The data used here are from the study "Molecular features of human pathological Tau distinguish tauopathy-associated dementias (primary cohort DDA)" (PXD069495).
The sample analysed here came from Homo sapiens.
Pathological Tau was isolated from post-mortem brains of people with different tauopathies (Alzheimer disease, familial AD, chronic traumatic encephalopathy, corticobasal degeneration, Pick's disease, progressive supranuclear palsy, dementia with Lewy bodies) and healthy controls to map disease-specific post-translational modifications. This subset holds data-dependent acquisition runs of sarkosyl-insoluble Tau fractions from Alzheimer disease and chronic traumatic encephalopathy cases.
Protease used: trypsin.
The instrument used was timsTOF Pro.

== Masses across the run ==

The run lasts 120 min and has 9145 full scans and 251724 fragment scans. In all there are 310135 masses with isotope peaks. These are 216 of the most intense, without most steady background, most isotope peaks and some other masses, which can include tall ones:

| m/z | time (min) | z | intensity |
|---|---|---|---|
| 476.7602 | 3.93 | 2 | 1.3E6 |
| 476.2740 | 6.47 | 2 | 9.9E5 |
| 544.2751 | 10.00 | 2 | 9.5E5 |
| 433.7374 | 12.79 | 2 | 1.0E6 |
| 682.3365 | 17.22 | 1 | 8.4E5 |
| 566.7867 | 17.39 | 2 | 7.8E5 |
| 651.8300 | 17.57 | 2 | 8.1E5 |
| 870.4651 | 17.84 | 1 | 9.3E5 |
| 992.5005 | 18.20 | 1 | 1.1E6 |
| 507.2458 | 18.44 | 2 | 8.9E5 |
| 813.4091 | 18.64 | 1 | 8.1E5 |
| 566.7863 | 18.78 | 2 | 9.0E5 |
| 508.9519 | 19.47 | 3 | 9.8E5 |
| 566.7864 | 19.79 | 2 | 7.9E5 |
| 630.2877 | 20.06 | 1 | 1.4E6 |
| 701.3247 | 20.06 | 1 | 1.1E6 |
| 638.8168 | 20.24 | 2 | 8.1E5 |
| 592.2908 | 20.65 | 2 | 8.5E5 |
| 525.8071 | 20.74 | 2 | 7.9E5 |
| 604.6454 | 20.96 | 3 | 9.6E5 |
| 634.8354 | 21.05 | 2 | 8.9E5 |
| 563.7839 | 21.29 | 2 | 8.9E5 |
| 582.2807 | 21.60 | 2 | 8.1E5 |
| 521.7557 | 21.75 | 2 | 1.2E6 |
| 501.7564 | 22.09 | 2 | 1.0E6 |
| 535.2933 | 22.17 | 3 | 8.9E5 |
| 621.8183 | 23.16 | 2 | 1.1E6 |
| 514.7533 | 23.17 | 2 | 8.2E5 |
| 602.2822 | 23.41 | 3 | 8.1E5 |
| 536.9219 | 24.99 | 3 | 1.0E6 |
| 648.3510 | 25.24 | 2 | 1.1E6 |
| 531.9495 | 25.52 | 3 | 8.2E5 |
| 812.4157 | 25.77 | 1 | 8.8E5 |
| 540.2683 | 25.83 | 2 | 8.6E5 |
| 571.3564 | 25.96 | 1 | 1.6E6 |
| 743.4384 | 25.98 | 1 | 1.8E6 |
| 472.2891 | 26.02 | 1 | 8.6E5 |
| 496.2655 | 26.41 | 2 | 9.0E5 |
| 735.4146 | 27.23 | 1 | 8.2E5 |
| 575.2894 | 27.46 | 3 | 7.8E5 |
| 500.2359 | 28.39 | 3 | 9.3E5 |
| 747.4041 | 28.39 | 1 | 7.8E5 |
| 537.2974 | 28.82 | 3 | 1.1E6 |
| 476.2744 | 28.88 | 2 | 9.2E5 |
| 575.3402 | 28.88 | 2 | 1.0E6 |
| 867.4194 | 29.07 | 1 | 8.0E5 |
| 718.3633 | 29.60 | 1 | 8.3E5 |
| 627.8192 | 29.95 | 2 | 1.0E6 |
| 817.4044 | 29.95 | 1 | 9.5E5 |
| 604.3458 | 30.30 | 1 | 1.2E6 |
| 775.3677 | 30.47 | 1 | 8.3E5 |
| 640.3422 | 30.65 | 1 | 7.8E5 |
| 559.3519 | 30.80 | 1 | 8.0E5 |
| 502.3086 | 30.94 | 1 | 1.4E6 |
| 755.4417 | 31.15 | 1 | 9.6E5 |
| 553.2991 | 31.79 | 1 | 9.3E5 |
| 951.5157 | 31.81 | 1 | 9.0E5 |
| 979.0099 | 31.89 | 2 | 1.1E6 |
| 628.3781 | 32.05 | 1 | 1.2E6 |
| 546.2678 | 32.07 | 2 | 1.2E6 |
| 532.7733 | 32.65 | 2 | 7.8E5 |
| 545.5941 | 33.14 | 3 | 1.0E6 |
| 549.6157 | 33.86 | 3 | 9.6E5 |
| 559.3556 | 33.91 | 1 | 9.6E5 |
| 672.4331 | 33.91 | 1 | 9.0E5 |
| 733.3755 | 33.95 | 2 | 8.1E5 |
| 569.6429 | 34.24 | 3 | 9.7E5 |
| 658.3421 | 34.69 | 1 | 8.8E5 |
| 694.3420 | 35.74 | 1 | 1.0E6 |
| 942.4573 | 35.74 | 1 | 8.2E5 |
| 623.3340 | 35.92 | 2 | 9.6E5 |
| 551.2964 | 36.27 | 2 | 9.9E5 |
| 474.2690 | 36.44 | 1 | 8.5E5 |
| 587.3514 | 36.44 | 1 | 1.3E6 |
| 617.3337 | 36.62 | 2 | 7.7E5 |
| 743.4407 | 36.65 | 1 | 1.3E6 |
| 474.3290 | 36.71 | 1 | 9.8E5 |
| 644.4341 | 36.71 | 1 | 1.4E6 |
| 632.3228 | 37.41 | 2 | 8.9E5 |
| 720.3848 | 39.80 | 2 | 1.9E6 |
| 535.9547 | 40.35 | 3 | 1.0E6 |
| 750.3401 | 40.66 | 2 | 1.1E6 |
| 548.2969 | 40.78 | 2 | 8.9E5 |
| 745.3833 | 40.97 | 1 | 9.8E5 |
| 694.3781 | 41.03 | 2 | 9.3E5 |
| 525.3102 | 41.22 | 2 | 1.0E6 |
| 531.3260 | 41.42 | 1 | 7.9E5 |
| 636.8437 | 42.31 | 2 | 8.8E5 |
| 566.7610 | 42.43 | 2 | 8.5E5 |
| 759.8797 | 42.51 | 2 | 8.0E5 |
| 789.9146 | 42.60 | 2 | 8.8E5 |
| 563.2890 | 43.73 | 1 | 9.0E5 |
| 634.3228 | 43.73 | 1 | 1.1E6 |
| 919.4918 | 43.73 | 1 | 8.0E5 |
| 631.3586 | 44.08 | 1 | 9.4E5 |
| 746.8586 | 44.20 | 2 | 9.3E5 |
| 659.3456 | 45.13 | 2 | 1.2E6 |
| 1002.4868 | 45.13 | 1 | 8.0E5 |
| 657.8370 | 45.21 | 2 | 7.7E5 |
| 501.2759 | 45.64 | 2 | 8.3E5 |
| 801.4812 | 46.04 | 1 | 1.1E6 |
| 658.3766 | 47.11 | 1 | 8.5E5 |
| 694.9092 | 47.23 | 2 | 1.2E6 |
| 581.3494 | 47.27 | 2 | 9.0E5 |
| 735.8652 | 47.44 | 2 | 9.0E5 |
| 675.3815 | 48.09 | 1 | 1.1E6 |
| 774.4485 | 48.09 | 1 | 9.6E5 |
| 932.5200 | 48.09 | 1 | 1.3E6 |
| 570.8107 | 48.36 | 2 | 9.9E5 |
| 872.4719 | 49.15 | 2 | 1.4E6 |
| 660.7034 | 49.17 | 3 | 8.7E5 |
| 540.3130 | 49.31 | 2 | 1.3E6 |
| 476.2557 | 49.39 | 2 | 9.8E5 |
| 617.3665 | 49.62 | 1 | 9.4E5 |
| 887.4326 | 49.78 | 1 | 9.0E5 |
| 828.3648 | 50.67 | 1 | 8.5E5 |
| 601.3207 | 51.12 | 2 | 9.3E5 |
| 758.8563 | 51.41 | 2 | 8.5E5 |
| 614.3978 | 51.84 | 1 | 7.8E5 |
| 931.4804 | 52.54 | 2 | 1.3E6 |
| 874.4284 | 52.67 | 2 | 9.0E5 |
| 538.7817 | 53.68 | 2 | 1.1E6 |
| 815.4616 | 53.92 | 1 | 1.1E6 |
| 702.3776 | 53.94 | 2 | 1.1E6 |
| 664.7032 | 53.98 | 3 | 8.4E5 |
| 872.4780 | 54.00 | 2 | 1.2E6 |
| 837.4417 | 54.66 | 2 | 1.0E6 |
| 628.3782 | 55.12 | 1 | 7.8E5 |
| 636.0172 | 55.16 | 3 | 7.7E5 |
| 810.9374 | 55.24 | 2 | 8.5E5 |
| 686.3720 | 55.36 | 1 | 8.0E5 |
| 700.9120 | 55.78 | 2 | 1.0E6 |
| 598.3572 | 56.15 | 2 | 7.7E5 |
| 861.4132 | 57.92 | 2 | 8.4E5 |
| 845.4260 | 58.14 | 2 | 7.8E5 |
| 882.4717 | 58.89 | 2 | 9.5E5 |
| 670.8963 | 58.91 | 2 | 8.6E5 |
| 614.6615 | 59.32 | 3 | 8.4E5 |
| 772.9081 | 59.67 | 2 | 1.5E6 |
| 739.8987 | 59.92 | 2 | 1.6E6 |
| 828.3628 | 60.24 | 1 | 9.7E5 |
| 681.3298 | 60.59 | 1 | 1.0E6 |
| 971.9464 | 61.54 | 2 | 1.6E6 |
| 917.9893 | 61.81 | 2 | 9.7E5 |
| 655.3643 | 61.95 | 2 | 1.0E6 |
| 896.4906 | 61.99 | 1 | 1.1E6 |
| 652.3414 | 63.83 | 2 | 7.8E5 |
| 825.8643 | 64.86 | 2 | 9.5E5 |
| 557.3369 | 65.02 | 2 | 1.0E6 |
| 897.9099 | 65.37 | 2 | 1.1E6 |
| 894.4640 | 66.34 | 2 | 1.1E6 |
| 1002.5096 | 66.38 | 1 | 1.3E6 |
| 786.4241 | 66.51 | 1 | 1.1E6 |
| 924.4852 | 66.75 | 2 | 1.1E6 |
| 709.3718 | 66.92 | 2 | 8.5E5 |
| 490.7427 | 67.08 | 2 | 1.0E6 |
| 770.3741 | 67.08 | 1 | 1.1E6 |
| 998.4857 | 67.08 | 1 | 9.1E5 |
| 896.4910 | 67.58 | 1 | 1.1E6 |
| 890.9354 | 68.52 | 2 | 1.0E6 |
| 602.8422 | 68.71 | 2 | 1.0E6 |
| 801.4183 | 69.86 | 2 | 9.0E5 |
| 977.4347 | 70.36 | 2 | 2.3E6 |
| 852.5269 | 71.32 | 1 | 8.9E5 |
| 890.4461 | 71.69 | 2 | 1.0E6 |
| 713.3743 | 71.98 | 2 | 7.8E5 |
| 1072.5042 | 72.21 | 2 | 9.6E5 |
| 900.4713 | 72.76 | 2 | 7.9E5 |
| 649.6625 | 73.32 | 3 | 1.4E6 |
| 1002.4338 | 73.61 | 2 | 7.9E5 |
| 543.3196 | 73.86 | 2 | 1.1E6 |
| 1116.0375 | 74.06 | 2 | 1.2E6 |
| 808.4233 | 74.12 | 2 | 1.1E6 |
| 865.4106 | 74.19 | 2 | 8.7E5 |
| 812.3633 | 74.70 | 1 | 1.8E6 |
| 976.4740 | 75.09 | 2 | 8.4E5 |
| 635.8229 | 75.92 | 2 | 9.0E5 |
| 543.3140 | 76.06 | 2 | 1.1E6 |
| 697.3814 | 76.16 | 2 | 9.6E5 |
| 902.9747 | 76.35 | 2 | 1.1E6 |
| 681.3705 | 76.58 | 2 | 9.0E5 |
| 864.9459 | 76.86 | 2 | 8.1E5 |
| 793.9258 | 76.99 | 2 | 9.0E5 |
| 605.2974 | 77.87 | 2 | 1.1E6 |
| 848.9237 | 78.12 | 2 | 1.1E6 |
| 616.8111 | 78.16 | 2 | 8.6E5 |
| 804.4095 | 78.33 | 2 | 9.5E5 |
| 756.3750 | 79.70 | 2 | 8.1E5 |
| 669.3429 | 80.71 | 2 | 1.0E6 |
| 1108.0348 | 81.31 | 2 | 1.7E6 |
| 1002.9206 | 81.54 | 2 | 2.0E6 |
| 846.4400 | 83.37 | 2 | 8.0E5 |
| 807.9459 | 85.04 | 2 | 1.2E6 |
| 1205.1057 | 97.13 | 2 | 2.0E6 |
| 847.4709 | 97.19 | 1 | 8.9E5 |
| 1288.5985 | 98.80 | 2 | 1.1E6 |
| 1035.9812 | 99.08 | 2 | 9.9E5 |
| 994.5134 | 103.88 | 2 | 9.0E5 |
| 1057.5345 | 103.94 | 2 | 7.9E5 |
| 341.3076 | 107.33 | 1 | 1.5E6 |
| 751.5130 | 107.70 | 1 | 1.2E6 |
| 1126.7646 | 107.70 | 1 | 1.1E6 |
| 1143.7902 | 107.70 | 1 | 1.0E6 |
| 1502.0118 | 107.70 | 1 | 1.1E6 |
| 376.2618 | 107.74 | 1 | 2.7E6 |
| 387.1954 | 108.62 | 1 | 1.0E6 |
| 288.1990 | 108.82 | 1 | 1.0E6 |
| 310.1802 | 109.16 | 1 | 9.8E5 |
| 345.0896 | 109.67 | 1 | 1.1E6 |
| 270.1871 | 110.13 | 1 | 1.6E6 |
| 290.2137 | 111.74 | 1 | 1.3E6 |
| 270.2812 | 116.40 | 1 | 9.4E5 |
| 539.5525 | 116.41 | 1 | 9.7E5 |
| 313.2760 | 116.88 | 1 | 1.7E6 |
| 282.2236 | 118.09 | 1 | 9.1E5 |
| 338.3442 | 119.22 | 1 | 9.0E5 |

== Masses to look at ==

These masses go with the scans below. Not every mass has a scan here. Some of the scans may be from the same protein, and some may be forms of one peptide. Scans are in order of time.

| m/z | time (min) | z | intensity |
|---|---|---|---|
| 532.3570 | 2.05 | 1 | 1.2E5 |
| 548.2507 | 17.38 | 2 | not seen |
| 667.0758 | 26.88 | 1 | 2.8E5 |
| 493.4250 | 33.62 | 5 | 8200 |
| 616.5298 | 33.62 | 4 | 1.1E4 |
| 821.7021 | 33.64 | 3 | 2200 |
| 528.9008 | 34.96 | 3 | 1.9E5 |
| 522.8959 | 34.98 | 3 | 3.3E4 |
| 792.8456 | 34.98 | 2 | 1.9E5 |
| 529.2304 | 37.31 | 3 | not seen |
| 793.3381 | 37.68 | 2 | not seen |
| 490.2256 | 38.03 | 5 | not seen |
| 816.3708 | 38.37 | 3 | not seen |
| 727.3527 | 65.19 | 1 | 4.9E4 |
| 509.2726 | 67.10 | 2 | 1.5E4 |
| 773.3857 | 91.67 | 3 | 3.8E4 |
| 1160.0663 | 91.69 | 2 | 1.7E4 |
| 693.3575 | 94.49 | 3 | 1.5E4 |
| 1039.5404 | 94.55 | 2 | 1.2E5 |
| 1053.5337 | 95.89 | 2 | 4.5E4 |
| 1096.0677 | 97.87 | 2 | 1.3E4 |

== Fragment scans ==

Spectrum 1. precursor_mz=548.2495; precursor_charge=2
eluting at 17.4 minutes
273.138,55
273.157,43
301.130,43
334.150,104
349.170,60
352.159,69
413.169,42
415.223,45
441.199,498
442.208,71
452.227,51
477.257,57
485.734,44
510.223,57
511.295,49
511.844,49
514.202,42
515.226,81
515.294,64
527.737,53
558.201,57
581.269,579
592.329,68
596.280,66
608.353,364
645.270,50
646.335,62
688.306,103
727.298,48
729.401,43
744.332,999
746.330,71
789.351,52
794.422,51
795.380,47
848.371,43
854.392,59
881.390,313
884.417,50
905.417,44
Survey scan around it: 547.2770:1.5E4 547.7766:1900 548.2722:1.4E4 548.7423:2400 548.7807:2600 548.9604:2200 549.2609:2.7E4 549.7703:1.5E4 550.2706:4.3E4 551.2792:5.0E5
Peak identities: 452.227 = y3 | 581.269 = y4 | 744.332 = y5 | 881.390 = y6 | 441.199 = y6++ | 352.159 = b3 | 515.226 = b4 | 727.298 = y5-NH3 | 334.150 = b3-H2O | 301.130 = int(HY)
Potential peptides:
#1 DVHYENYR 98%

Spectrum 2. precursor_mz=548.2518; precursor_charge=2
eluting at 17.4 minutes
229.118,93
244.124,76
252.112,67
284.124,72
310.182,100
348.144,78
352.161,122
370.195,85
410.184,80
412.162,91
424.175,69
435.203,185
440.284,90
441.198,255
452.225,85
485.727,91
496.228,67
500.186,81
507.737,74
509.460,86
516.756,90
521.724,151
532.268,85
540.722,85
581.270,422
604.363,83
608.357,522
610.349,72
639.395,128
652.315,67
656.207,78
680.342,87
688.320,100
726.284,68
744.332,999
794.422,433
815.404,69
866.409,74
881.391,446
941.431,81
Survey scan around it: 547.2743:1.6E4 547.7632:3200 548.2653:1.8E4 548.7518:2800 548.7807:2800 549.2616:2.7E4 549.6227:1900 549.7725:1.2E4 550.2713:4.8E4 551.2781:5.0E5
The same precursor as scan 1 and at about the same time. Shared peaks include that scan's b3, y3, y4, y5, y6 and y6++.
Peak identities: 452.225 = y3 | 581.270 = y4 | 744.332 = y5 | 881.391 = y6 | 441.198 = y6++ | 352.161 = b3 | 435.203 = y3-NH3
Potential peptides:
#1 DVHYENYR 98%

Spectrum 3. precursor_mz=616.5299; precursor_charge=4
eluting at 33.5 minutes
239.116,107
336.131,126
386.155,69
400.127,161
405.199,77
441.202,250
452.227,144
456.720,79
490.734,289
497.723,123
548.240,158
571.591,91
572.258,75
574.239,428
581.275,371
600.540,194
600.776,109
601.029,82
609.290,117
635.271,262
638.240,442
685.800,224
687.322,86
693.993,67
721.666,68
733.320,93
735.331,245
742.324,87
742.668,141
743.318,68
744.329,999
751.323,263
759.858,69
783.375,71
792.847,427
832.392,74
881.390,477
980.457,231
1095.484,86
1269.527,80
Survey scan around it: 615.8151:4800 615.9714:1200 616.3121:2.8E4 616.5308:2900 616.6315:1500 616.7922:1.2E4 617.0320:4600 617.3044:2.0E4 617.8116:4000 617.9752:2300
Against scan 2, the neutral mass is about 1367.60 Da heavier. Recurring here: that scan's y3, y4, y5, y6 and y6++.
Peak identities: 452.227 = y3 | 581.275 = y4 | 744.329 = y5 | 881.390 = y6 | 441.202 = y6++ | 980.457 = y7 | 490.734 = y7++ | 1095.484 = y8 | 548.240 = y8++ | 1269.527 = y9 | 635.271 = y9++ | 685.800 = y10++ | 735.331 = y11++ | 792.847 = y12++ | 571.591 = y13+++ | 609.290 = y14+++ | 239.116 = b2 | 386.155 = b3 | 638.240 = b5 | 751.323 = b6 | 497.723 = b8++ | 742.324 = b12++ | 574.239 = b5-CH4SO | 687.322 = b6-CH4SO | 733.320 = b6-H2O
Potential peptides:
#1 THM[+15.9949]HDLKDVTC[+71.0371]DVHYENYR 99%

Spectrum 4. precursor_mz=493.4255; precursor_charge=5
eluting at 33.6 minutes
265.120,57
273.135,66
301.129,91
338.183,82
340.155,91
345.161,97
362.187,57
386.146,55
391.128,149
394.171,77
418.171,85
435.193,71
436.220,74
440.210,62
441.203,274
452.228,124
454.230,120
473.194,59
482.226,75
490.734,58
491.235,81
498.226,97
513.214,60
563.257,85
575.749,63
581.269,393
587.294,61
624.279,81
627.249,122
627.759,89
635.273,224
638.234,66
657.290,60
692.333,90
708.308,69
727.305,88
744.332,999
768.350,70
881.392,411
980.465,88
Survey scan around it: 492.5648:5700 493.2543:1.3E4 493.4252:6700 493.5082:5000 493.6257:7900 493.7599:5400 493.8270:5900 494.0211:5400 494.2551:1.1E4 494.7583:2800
Same neutral mass as scan 3, in a different charge state and at about the same time. The peaks in common include scan 3's y3, y4, y5, y6, y6++, y7, y7++ and y9++.
Peak identities: 338.183 = y2 | 452.228 = y3 | 581.269 = y4 | 744.332 = y5 | 881.392 = y6 | 441.203 = y6++ | 980.465 = y7 | 490.734 = y7++ | 635.273 = y9++ | 386.146 = b3 | 638.234 = b5 | 440.210 = b7++ | 435.193 = y3-NH3 | 563.257 = y4-H2O | 727.305 = y5-NH3 | 482.226 = y7-NH3++ | 273.135 = int(HY-CO) | 301.129 = int(HY) | 391.128 = int(TC[+71.0371]D) | 513.214 = int(M[+15.9949]HDL)
Potential peptides:
#1 THM[+15.9949]HDLKDVTC[+71.0371]DVHYENYR 99%

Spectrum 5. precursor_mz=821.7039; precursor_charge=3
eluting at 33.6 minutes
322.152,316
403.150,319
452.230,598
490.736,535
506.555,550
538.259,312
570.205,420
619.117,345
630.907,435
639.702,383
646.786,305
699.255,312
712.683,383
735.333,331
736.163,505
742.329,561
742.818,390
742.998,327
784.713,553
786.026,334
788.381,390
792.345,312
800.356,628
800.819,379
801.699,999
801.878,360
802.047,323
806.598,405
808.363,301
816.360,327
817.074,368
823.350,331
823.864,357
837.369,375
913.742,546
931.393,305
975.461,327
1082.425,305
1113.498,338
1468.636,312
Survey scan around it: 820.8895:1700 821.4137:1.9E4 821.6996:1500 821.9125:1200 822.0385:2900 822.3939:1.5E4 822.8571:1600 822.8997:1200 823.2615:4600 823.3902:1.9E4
The same neutral mass as scan 3, at another charge and at about the same time. The peaks in common include scan 3's b12++, y3, y7++ and y11++.
Peak identities: 452.230 = y3 | 490.736 = y7++ | 735.333 = y11++ | 742.329 = b12++ | 322.152 = b3-CH4SO | 538.259 = b9-H2O++
Potential peptides:
#1 THM[+15.9949]HDLKDVTC[+71.0371]DVHYENYR 60%

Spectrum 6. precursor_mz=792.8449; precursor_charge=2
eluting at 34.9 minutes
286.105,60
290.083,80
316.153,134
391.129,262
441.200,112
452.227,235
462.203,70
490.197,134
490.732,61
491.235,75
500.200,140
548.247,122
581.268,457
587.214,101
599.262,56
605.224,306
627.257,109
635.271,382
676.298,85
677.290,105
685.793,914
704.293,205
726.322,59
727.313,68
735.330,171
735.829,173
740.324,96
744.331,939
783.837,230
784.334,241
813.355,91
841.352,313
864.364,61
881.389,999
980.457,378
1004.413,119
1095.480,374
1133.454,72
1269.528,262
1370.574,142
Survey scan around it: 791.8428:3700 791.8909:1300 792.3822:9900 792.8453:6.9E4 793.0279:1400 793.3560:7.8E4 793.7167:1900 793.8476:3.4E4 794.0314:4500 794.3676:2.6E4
Compared with scan 2, this peptide measures about 489.19 Da heavier. Shared peaks include that scan's y3, y4, y5, y6 and y6++. Shifted by that mass: scan 2's b3 to 841.352 (b7 here).
Peak identities: 452.227 = y3 | 581.268 = y4 | 744.331 = y5 | 881.389 = y6 | 441.200 = y6++ | 980.457 = y7 | 490.732 = y7++ | 1095.480 = y8 | 548.247 = y8++ | 1269.528 = y9 | 635.271 = y9++ | 1370.574 = y10 | 685.793 = y10++ | 735.330 = y11++ | 316.153 = b3 | 490.197 = b4 | 605.224 = b5 | 704.293 = b6 | 841.352 = b7 | 1004.413 = b8 | 1133.454 = b9 | 726.322 = y5-H2O | 864.364 = y6-NH3 | 587.214 = b5-H2O | 462.203 = a4 | 676.298 = a6 | 813.355 = a7 | 783.837 = p-H2O++ | 784.334 = p-NH3++ | 290.083 = int(C[+71.0371]D) | 391.129 = int(TC[+71.0371]D) | 491.235 = y7++ iso1 | 735.829 = y11++ iso1
Potential peptides:
#1 DVTC[+71.0371]DVHYENYR 99%

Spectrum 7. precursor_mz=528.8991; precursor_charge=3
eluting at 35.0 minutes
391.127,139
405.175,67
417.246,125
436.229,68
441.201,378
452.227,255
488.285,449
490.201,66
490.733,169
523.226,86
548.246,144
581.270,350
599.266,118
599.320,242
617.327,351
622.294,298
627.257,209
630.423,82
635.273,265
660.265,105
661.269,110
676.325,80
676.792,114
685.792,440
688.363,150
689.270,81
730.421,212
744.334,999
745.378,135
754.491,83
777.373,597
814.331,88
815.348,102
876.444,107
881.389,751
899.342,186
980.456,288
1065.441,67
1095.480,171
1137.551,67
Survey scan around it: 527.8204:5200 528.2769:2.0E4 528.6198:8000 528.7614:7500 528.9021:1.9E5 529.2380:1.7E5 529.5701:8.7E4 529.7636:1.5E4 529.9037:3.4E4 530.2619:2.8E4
The same neutral mass as scan 6, in a different charge state and at about the same time. The peaks in common include that scan's y6, y6++, y7, y7++, y8, y8++, y9++ and y10++.
Peak identities: 452.227 = y3 | 581.270 = y4 | 744.334 = y5 | 881.389 = y6 | 441.201 = y6++ | 980.456 = y7 | 490.733 = y7++ | 1095.480 = y8 | 548.246 = y8++ | 635.273 = y9++ | 685.792 = y10++ | 490.201 = b4 | 676.792 = y10-H2O++ | 523.226 = p-NH3+++ | 391.127 = int(TC[+71.0371]D)
Potential peptides:
#1 DVTC[+71.0371]DVHYENYR 99%

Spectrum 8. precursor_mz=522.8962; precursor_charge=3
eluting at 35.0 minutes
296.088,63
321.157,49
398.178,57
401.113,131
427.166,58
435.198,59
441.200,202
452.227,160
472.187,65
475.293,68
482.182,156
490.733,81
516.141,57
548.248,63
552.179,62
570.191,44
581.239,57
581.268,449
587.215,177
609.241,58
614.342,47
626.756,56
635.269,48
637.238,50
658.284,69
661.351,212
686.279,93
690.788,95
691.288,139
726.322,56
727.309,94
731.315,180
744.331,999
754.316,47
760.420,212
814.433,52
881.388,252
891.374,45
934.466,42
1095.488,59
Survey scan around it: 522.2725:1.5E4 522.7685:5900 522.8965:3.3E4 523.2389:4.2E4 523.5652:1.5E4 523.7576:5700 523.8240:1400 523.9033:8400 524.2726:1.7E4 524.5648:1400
Relative to scan 6, this peptide measures about 18.01 Da lighter. The peaks in common include that scan's y4, y5, y6, y6++, y7++, y8, y8++ and y9++. Moved by the same mass, divided by the ion's charge: scan 6's b4 to 472.187, b5 to 587.215, b6 to 686.279, y11++ to 726.322.
Peak identities: 452.227 = y3 | 581.268 = y4 | 744.331 = y5 | 881.388 = y6 | 441.200 = y6++ | 490.733 = y7++ | 1095.488 = y8 | 548.248 = y8++ | 635.269 = y9++ | 726.322 = y11++ | 472.187 = b4 | 587.215 = b5 | 686.279 = b6 | 321.157 = y2-NH3 | 435.198 = y3-NH3 | 727.309 = y5-NH3 | 626.756 = y9-NH3++ | 658.284 = a6
Potential peptides:
#1 DVT[-18.0106]C[+71.0371]DVHYENYR 70%
#2 D[-18.0106]VTC[+71.0371]DVHYENYR 20%

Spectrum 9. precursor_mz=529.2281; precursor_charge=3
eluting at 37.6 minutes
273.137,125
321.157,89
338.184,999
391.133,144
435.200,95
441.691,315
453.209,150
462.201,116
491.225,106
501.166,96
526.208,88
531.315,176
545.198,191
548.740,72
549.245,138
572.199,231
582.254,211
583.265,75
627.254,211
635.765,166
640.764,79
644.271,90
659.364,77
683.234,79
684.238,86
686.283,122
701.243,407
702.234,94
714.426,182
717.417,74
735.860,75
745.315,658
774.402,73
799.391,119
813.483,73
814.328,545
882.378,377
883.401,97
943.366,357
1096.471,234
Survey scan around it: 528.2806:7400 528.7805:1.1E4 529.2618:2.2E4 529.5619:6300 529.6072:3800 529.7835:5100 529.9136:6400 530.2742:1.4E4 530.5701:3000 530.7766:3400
Relative to scan 7, the neutral mass is about 0.99 Da heavier. Moved by the same mass, divided by the ion's charge: scan 7's y3 to 453.209, y4 to 582.254, y5 to 745.315, y6 to 882.378, y6++ to 441.691.
Peak identities: 338.184 = y2 | 453.209 = y3 | 582.254 = y4 | 745.315 = y5 | 882.378 = y6 | 441.691 = y6++ | 491.225 = y7++ | 1096.471 = y8 | 548.740 = y8++ | 635.765 = y9++ | 686.283 = y10++ | 321.157 = y2-NH3 | 435.200 = y3-H2O | 627.254 = y9-NH3++ | 526.208 = int(C[+71.0371]DVH) | 545.198 = int(HYEN[+0.9840])
Potential peptides:
#1 DVTC[+71.0371]DVHYEN[+0.9840]YR 99%

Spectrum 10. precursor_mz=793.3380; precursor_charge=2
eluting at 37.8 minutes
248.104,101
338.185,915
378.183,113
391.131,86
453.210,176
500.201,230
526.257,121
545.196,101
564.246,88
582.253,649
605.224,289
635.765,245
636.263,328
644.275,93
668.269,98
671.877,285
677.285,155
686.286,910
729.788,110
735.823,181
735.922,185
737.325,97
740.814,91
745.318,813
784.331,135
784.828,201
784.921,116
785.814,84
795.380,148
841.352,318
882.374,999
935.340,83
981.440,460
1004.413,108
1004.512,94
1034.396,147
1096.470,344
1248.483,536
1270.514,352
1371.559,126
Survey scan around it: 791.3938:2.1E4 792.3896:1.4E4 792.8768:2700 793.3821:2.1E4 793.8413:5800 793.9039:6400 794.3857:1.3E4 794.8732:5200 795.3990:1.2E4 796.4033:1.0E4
The same neutral mass as scan 9, in a different charge state and at about the same time. The peaks in common include scan 9's y2, y3, y4, y5, y6, y8, y9++ and y10++.
Peak identities: 338.185 = y2 | 453.210 = y3 | 582.253 = y4 | 745.318 = y5 | 882.374 = y6 | 981.440 = y7 | 1096.470 = y8 | 1270.514 = y9 | 635.765 = y9++ | 1371.559 = y10 | 686.286 = y10++ | 735.823 = y11++ | 605.224 = b5 | 841.352 = b7 | 1004.413 = b8 | 1248.483 = b10 | 564.246 = y4-H2O | 677.285 = y10-H2O++ | 784.331 = p-H2O++ | 784.828 = p-NH3++ | 391.131 = int(TC[+71.0371]D) | 545.196 = int(HYEN[+0.9840]) | 636.263 = y9++ iso1
Potential peptides:
#1 DVTC[+71.0371]DVHYEN[+0.9840]YR 99%

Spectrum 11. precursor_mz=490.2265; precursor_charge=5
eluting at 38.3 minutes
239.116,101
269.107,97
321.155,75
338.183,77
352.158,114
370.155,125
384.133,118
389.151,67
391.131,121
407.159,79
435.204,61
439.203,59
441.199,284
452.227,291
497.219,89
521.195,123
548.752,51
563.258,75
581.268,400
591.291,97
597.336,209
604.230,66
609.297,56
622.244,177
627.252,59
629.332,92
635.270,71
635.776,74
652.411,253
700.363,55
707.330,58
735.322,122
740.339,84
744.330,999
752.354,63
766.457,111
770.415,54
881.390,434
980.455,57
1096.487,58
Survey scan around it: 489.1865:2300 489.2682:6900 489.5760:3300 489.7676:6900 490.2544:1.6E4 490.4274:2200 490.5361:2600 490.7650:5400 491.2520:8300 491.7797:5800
Against scan 3, the neutral mass is about 15.99 Da lighter. Recurring here: scan 3's y3, y4, y5, y6, y6++, y7, y9++ and y14+++. Shifted by that mass: that scan's b3 to 370.155, b5 to 622.244, b6 to 735.322.
Peak identities: 338.183 = y2 | 452.227 = y3 | 581.268 = y4 | 744.330 = y5 | 881.390 = y6 | 441.199 = y6++ | 980.455 = y7 | 635.270 = y9++ | 609.297 = y14+++ | 239.116 = b2 | 370.155 = b3 | 622.244 = b5 | 735.322 = b6 | 321.155 = y2-NH3 | 435.204 = y3-NH3 | 563.258 = y4-H2O | 1096.487 = y17-NH3++ | 604.230 = b5-H2O | 707.330 = a6 | 269.107 = int(HM) | 384.133 = int(MHD) | 389.151 = int(C[+71.0371]DV) | 391.131 = int(TC[+71.0371]D) | 407.159 = int(YEN) | 497.219 = int(MHDL) | 521.195 = int(HMHD) | 635.776 = y9++ iso1
Potential peptides:
#1 THMHDLKDVTC[+71.0371]DVHYENYR 99%

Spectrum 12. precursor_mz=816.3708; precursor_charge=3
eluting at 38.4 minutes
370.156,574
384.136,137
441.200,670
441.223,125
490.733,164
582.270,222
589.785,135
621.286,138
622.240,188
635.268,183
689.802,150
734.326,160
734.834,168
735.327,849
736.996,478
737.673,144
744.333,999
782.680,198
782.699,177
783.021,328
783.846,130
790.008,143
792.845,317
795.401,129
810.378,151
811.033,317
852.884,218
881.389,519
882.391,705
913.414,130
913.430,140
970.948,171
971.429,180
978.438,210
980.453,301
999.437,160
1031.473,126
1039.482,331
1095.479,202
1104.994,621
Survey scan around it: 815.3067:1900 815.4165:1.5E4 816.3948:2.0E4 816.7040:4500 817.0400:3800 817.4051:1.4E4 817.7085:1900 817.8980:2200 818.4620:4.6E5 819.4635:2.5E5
Same neutral mass as scan 11, in a different charge state and at about the same time. The peaks in common include scan 11's b3, b5, b6, y5, y6, y6++, y7 and y9++.
Peak identities: 744.333 = y5 | 881.389 = y6 | 441.200 = y6++ | 980.453 = y7 | 490.733 = y7++ | 1095.479 = y8 | 635.268 = y9++ | 792.845 = y12++ | 913.430 = y14++ | 970.948 = y15++ | 1039.482 = y16++ | 1104.994 = y17++ | 736.996 = y17+++ | 782.680 = y18+++ | 370.156 = b3 | 622.240 = b5 | 735.327 = b6 | 978.438 = b8 | 589.785 = b10++ | 734.326 = b12++ | 783.846 = b13++ | 810.378 = p-H2O+++ | 384.136 = int(MHD) | 783.021 = y18+++ iso1
Potential peptides:
#1 THMHDLKDVTC[+71.0371]DVHYENYR 99%

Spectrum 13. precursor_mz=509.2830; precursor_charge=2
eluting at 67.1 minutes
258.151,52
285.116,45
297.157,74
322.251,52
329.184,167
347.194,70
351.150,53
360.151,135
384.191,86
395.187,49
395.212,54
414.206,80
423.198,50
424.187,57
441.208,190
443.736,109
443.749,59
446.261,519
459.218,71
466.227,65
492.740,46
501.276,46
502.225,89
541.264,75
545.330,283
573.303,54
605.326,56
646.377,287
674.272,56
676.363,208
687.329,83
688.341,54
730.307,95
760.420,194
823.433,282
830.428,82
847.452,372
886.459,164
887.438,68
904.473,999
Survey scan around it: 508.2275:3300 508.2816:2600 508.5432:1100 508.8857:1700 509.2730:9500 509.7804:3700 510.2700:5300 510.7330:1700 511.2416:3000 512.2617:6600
Peak identities: 347.194 = y3 | 446.261 = y4 | 545.330 = y5 | 646.377 = y6 | 760.420 = y7 | 847.452 = y8 | 904.473 = y9 | 329.184 = y3-H2O | 830.428 = y8-NH3 | 886.459 = y9-H2O | 443.736 = y9-H2O++ | 360.151 = int(GSNT)
Potential peptides:
#1 IGSNTVVEAK 99%

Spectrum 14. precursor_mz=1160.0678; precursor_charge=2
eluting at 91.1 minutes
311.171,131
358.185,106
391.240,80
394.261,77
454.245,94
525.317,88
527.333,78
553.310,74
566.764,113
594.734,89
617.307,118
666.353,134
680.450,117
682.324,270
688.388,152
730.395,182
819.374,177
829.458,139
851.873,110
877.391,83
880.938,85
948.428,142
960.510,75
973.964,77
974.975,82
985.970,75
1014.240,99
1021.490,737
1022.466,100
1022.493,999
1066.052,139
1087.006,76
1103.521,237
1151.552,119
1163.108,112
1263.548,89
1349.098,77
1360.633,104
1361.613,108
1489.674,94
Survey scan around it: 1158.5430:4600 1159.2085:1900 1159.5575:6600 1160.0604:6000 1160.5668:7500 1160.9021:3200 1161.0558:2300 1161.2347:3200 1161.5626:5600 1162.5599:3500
Peak identities: 682.324 = y5 | 819.374 = y6 | 566.764 = y9++ | 1360.633 = y11 | 1489.674 = y12 | 1021.490 = y17++ | 617.307 = b5 | 730.395 = b6 | 829.458 = b7 | 454.245 = int(PWGI) | 553.310 = int(PWGIV)
Potential peptides:
#1 LYPWGIVEVENQAHC[+71.0371]DFVK with an M+1 precursor 90%

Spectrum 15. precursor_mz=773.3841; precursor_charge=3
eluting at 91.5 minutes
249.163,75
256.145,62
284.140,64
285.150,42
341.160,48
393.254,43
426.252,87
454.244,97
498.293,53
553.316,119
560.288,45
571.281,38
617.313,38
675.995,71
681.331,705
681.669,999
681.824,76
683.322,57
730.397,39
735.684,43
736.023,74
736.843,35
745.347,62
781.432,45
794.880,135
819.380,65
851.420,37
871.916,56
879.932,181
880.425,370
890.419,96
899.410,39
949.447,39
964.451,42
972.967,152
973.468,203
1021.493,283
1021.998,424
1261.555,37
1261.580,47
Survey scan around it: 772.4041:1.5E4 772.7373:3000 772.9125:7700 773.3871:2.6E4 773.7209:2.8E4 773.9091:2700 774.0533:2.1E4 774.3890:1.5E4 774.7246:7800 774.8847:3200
Peak identities: 393.254 = y3 | 819.380 = y6 | 890.419 = y7 | 1261.555 = y10 | 745.347 = y12++ | 794.880 = y13++ | 851.420 = y14++ | 879.932 = y15++ | 972.967 = y16++ | 1021.493 = y17++ | 681.331 = y17+++ | 735.684 = y18+++ | 560.288 = b4 | 617.313 = b5 | 730.397 = b6 | 964.451 = y16-NH3++ | 249.163 = a2 | 341.160 = int(PWG) | 454.244 = int(PWGI) | 553.316 = int(PWGIV) | 681.669 = y17+++ iso1 | 736.023 = y18+++ iso1 | 973.468 = y16++ iso1 | 1021.998 = y17++ iso1
Potential peptides:
#1 LYPWGIVEVENQAHC[+71.0371]DFVK 99%

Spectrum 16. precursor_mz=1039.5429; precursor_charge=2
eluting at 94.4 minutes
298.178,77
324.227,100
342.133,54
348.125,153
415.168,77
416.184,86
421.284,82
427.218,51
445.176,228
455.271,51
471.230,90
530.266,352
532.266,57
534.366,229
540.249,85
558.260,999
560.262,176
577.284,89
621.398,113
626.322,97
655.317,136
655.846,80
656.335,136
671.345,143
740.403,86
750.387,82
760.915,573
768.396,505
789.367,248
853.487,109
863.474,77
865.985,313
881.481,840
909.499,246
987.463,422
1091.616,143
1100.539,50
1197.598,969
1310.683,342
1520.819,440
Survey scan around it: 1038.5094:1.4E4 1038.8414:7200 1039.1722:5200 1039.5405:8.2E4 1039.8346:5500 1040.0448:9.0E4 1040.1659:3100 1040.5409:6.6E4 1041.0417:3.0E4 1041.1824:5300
Peak identities: 577.284 = y5 | 789.367 = y7 | 987.463 = y9 | 1100.539 = y10 | 1197.598 = y11 | 1310.683 = y12 | 655.846 = y12++ | 1520.819 = y14 | 760.915 = y14++ | 865.985 = y16++ | 909.499 = y17++ | 348.125 = b3 | 445.176 = b4 | 558.260 = b5 | 655.317 = b6 | 768.396 = b7 | 881.481 = b8 | 1091.616 = b10 | 560.262 = y5-NH3 | 540.249 = b5-H2O | 750.387 = b7-H2O | 863.474 = b8-H2O | 530.266 = a5 | 740.403 = a7 | 853.487 = a8 | 298.178 = int(SPI) | 324.227 = int(IPI) | 421.284 = int(PIPI) | 427.218 = int(ESPI) | 534.366 = int(PIPIL)
Potential peptides:
#1 MESPIPILPLPTPDAETEK 99%

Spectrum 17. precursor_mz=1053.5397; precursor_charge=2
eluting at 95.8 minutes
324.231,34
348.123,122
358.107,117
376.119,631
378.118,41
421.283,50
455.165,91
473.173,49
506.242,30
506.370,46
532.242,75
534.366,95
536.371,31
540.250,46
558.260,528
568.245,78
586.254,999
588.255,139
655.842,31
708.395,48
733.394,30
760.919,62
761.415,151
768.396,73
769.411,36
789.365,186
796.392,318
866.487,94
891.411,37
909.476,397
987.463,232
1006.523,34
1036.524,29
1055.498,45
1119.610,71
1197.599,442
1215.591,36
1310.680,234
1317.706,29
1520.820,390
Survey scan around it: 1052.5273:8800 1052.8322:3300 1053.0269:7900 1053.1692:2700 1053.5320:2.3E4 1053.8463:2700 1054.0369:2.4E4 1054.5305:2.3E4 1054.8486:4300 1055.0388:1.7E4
Relative to scan 16, this peptide measures about 27.99 Da heavier. Shared peaks include scan 16's y7, y9, y11, y12, y12++, y14 and y14++. Shifted by that mass: scan 16's b3 to 376.119, b4 to 473.173, b5 to 586.254, b7 to 796.392, b8 to 909.476.
Peak identities: 506.242 = y4 | 789.365 = y7 | 987.463 = y9 | 1197.599 = y11 | 1310.680 = y12 | 655.842 = y12++ | 1520.820 = y14 | 760.919 = y14++ | 376.119 = b3 | 473.173 = b4 | 586.254 = b5 | 796.392 = b7 | 909.476 = b8 | 1006.523 = b9 | 1119.610 = b10 | 1317.706 = b12 | 358.107 = b3-H2O | 455.165 = b4-H2O | 568.245 = b5-H2O | 348.123 = a3 | 558.260 = a5 | 768.396 = a7 | 324.231 = int(IPI) | 421.283 = int(PIPI) | 534.366 = int(PIPIL)
Potential peptides:
#1 [+27.9949]-MESPIPILPLPTPDAETEK 85%

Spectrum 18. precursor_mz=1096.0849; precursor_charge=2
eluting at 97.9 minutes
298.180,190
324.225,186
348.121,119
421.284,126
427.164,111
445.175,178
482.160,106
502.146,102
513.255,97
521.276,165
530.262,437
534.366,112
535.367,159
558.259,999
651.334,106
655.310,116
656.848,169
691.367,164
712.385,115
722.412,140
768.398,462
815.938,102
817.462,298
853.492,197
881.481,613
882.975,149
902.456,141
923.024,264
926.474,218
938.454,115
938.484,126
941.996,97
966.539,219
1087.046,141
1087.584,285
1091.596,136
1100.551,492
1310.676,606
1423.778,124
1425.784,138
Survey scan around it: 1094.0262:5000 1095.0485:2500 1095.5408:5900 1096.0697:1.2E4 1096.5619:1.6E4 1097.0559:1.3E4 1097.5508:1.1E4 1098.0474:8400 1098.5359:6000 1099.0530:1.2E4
Relative to scan 16, this peptide measures about 113.08 Da heavier. Shared peaks include scan 16's b3, b4, b5, b6, b7, b8 and b10. Moved by the same mass, divided by the ion's charge: scan 16's y7 to 902.456 (y8 here), y9 to 1100.551 (y10 here), y11 to 1310.676 (y12 here), y12 to 1423.778 (y13 here), y12++ to 712.385 (y13++ here).
Peak identities: 902.456 = y8 | 1100.551 = y10 | 1310.676 = y12 | 1423.778 = y13 | 712.385 = y13++ | 817.462 = y15++ | 348.121 = b3 | 445.175 = b4 | 558.259 = b5 | 655.310 = b6 | 768.398 = b7 | 881.481 = b8 | 1091.596 = b10 | 427.164 = b4-H2O | 530.262 = a5 | 1087.584 = p-NH3++ | 324.225 = int(IPI) | 421.284 = int(PIPI) | 534.366 = int(PIPIL)
Potential peptides:
#1 MESPIPILPLPTPDAETEKL 90%

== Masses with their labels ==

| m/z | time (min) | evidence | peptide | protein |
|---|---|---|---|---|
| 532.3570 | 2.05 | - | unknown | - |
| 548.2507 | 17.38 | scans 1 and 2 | DVHYENYR | SEPTIN5 |
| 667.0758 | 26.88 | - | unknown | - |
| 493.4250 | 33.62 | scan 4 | THM[+15.9949]HDLKDVTC[+71.0371]DVHYENYR | SEPTIN5 |
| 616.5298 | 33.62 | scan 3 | THM[+15.9949]HDLKDVTC[+71.0371]DVHYENYR | SEPTIN5 |
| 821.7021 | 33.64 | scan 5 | THM[+15.9949]HDLKDVTC[+71.0371]DVHYENYR (uncertain) | SEPTIN5, if the peptide is right |
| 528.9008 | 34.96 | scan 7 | DVTC[+71.0371]DVHYENYR | SEPTIN5 |
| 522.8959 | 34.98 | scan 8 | DVT[-18.0106]C[+71.0371]DVHYENYR (site uncertain) | SEPTIN5 |
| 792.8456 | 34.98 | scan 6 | DVTC[+71.0371]DVHYENYR | SEPTIN5 |
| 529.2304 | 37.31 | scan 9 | DVTC[+71.0371]DVHYEN[+0.9840]YR | SEPTIN5 |
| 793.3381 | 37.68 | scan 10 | DVTC[+71.0371]DVHYEN[+0.9840]YR | SEPTIN5 |
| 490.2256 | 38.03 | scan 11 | THMHDLKDVTC[+71.0371]DVHYENYR | SEPTIN5 |
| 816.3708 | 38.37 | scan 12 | THMHDLKDVTC[+71.0371]DVHYENYR | SEPTIN5 |
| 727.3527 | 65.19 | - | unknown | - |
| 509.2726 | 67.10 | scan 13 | IGSNTVVEAK | SEPTIN5 |
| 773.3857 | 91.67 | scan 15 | LYPWGIVEVENQAHC[+71.0371]DFVK | SEPTIN5 |
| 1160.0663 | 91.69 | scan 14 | LYPWGIVEVENQAHC[+71.0371]DFVK with an M+1 precursor | SEPTIN5 |
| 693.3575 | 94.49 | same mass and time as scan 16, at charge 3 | MESPIPILPLPTPDAETEK | SEPTIN5 |
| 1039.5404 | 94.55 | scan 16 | MESPIPILPLPTPDAETEK | SEPTIN5 |
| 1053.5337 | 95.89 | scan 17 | [+27.9949]-MESPIPILPLPTPDAETEK | SEPTIN5 |
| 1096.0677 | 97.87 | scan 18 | MESPIPILPLPTPDAETEKL | SEPTIN5 |

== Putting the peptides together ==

- Scans 1, 2, 3, 4, 6, 7, 8, 9, 10, 11, 12, 13, 14, 15, 16, 17 and 18: 7 peptides of Septin-5 (SEPTIN5, Q99719). These scans cover residues 247-256, 264-282, 290-308 and 325-344 of its 369 residues. Scan 5 may belong here too.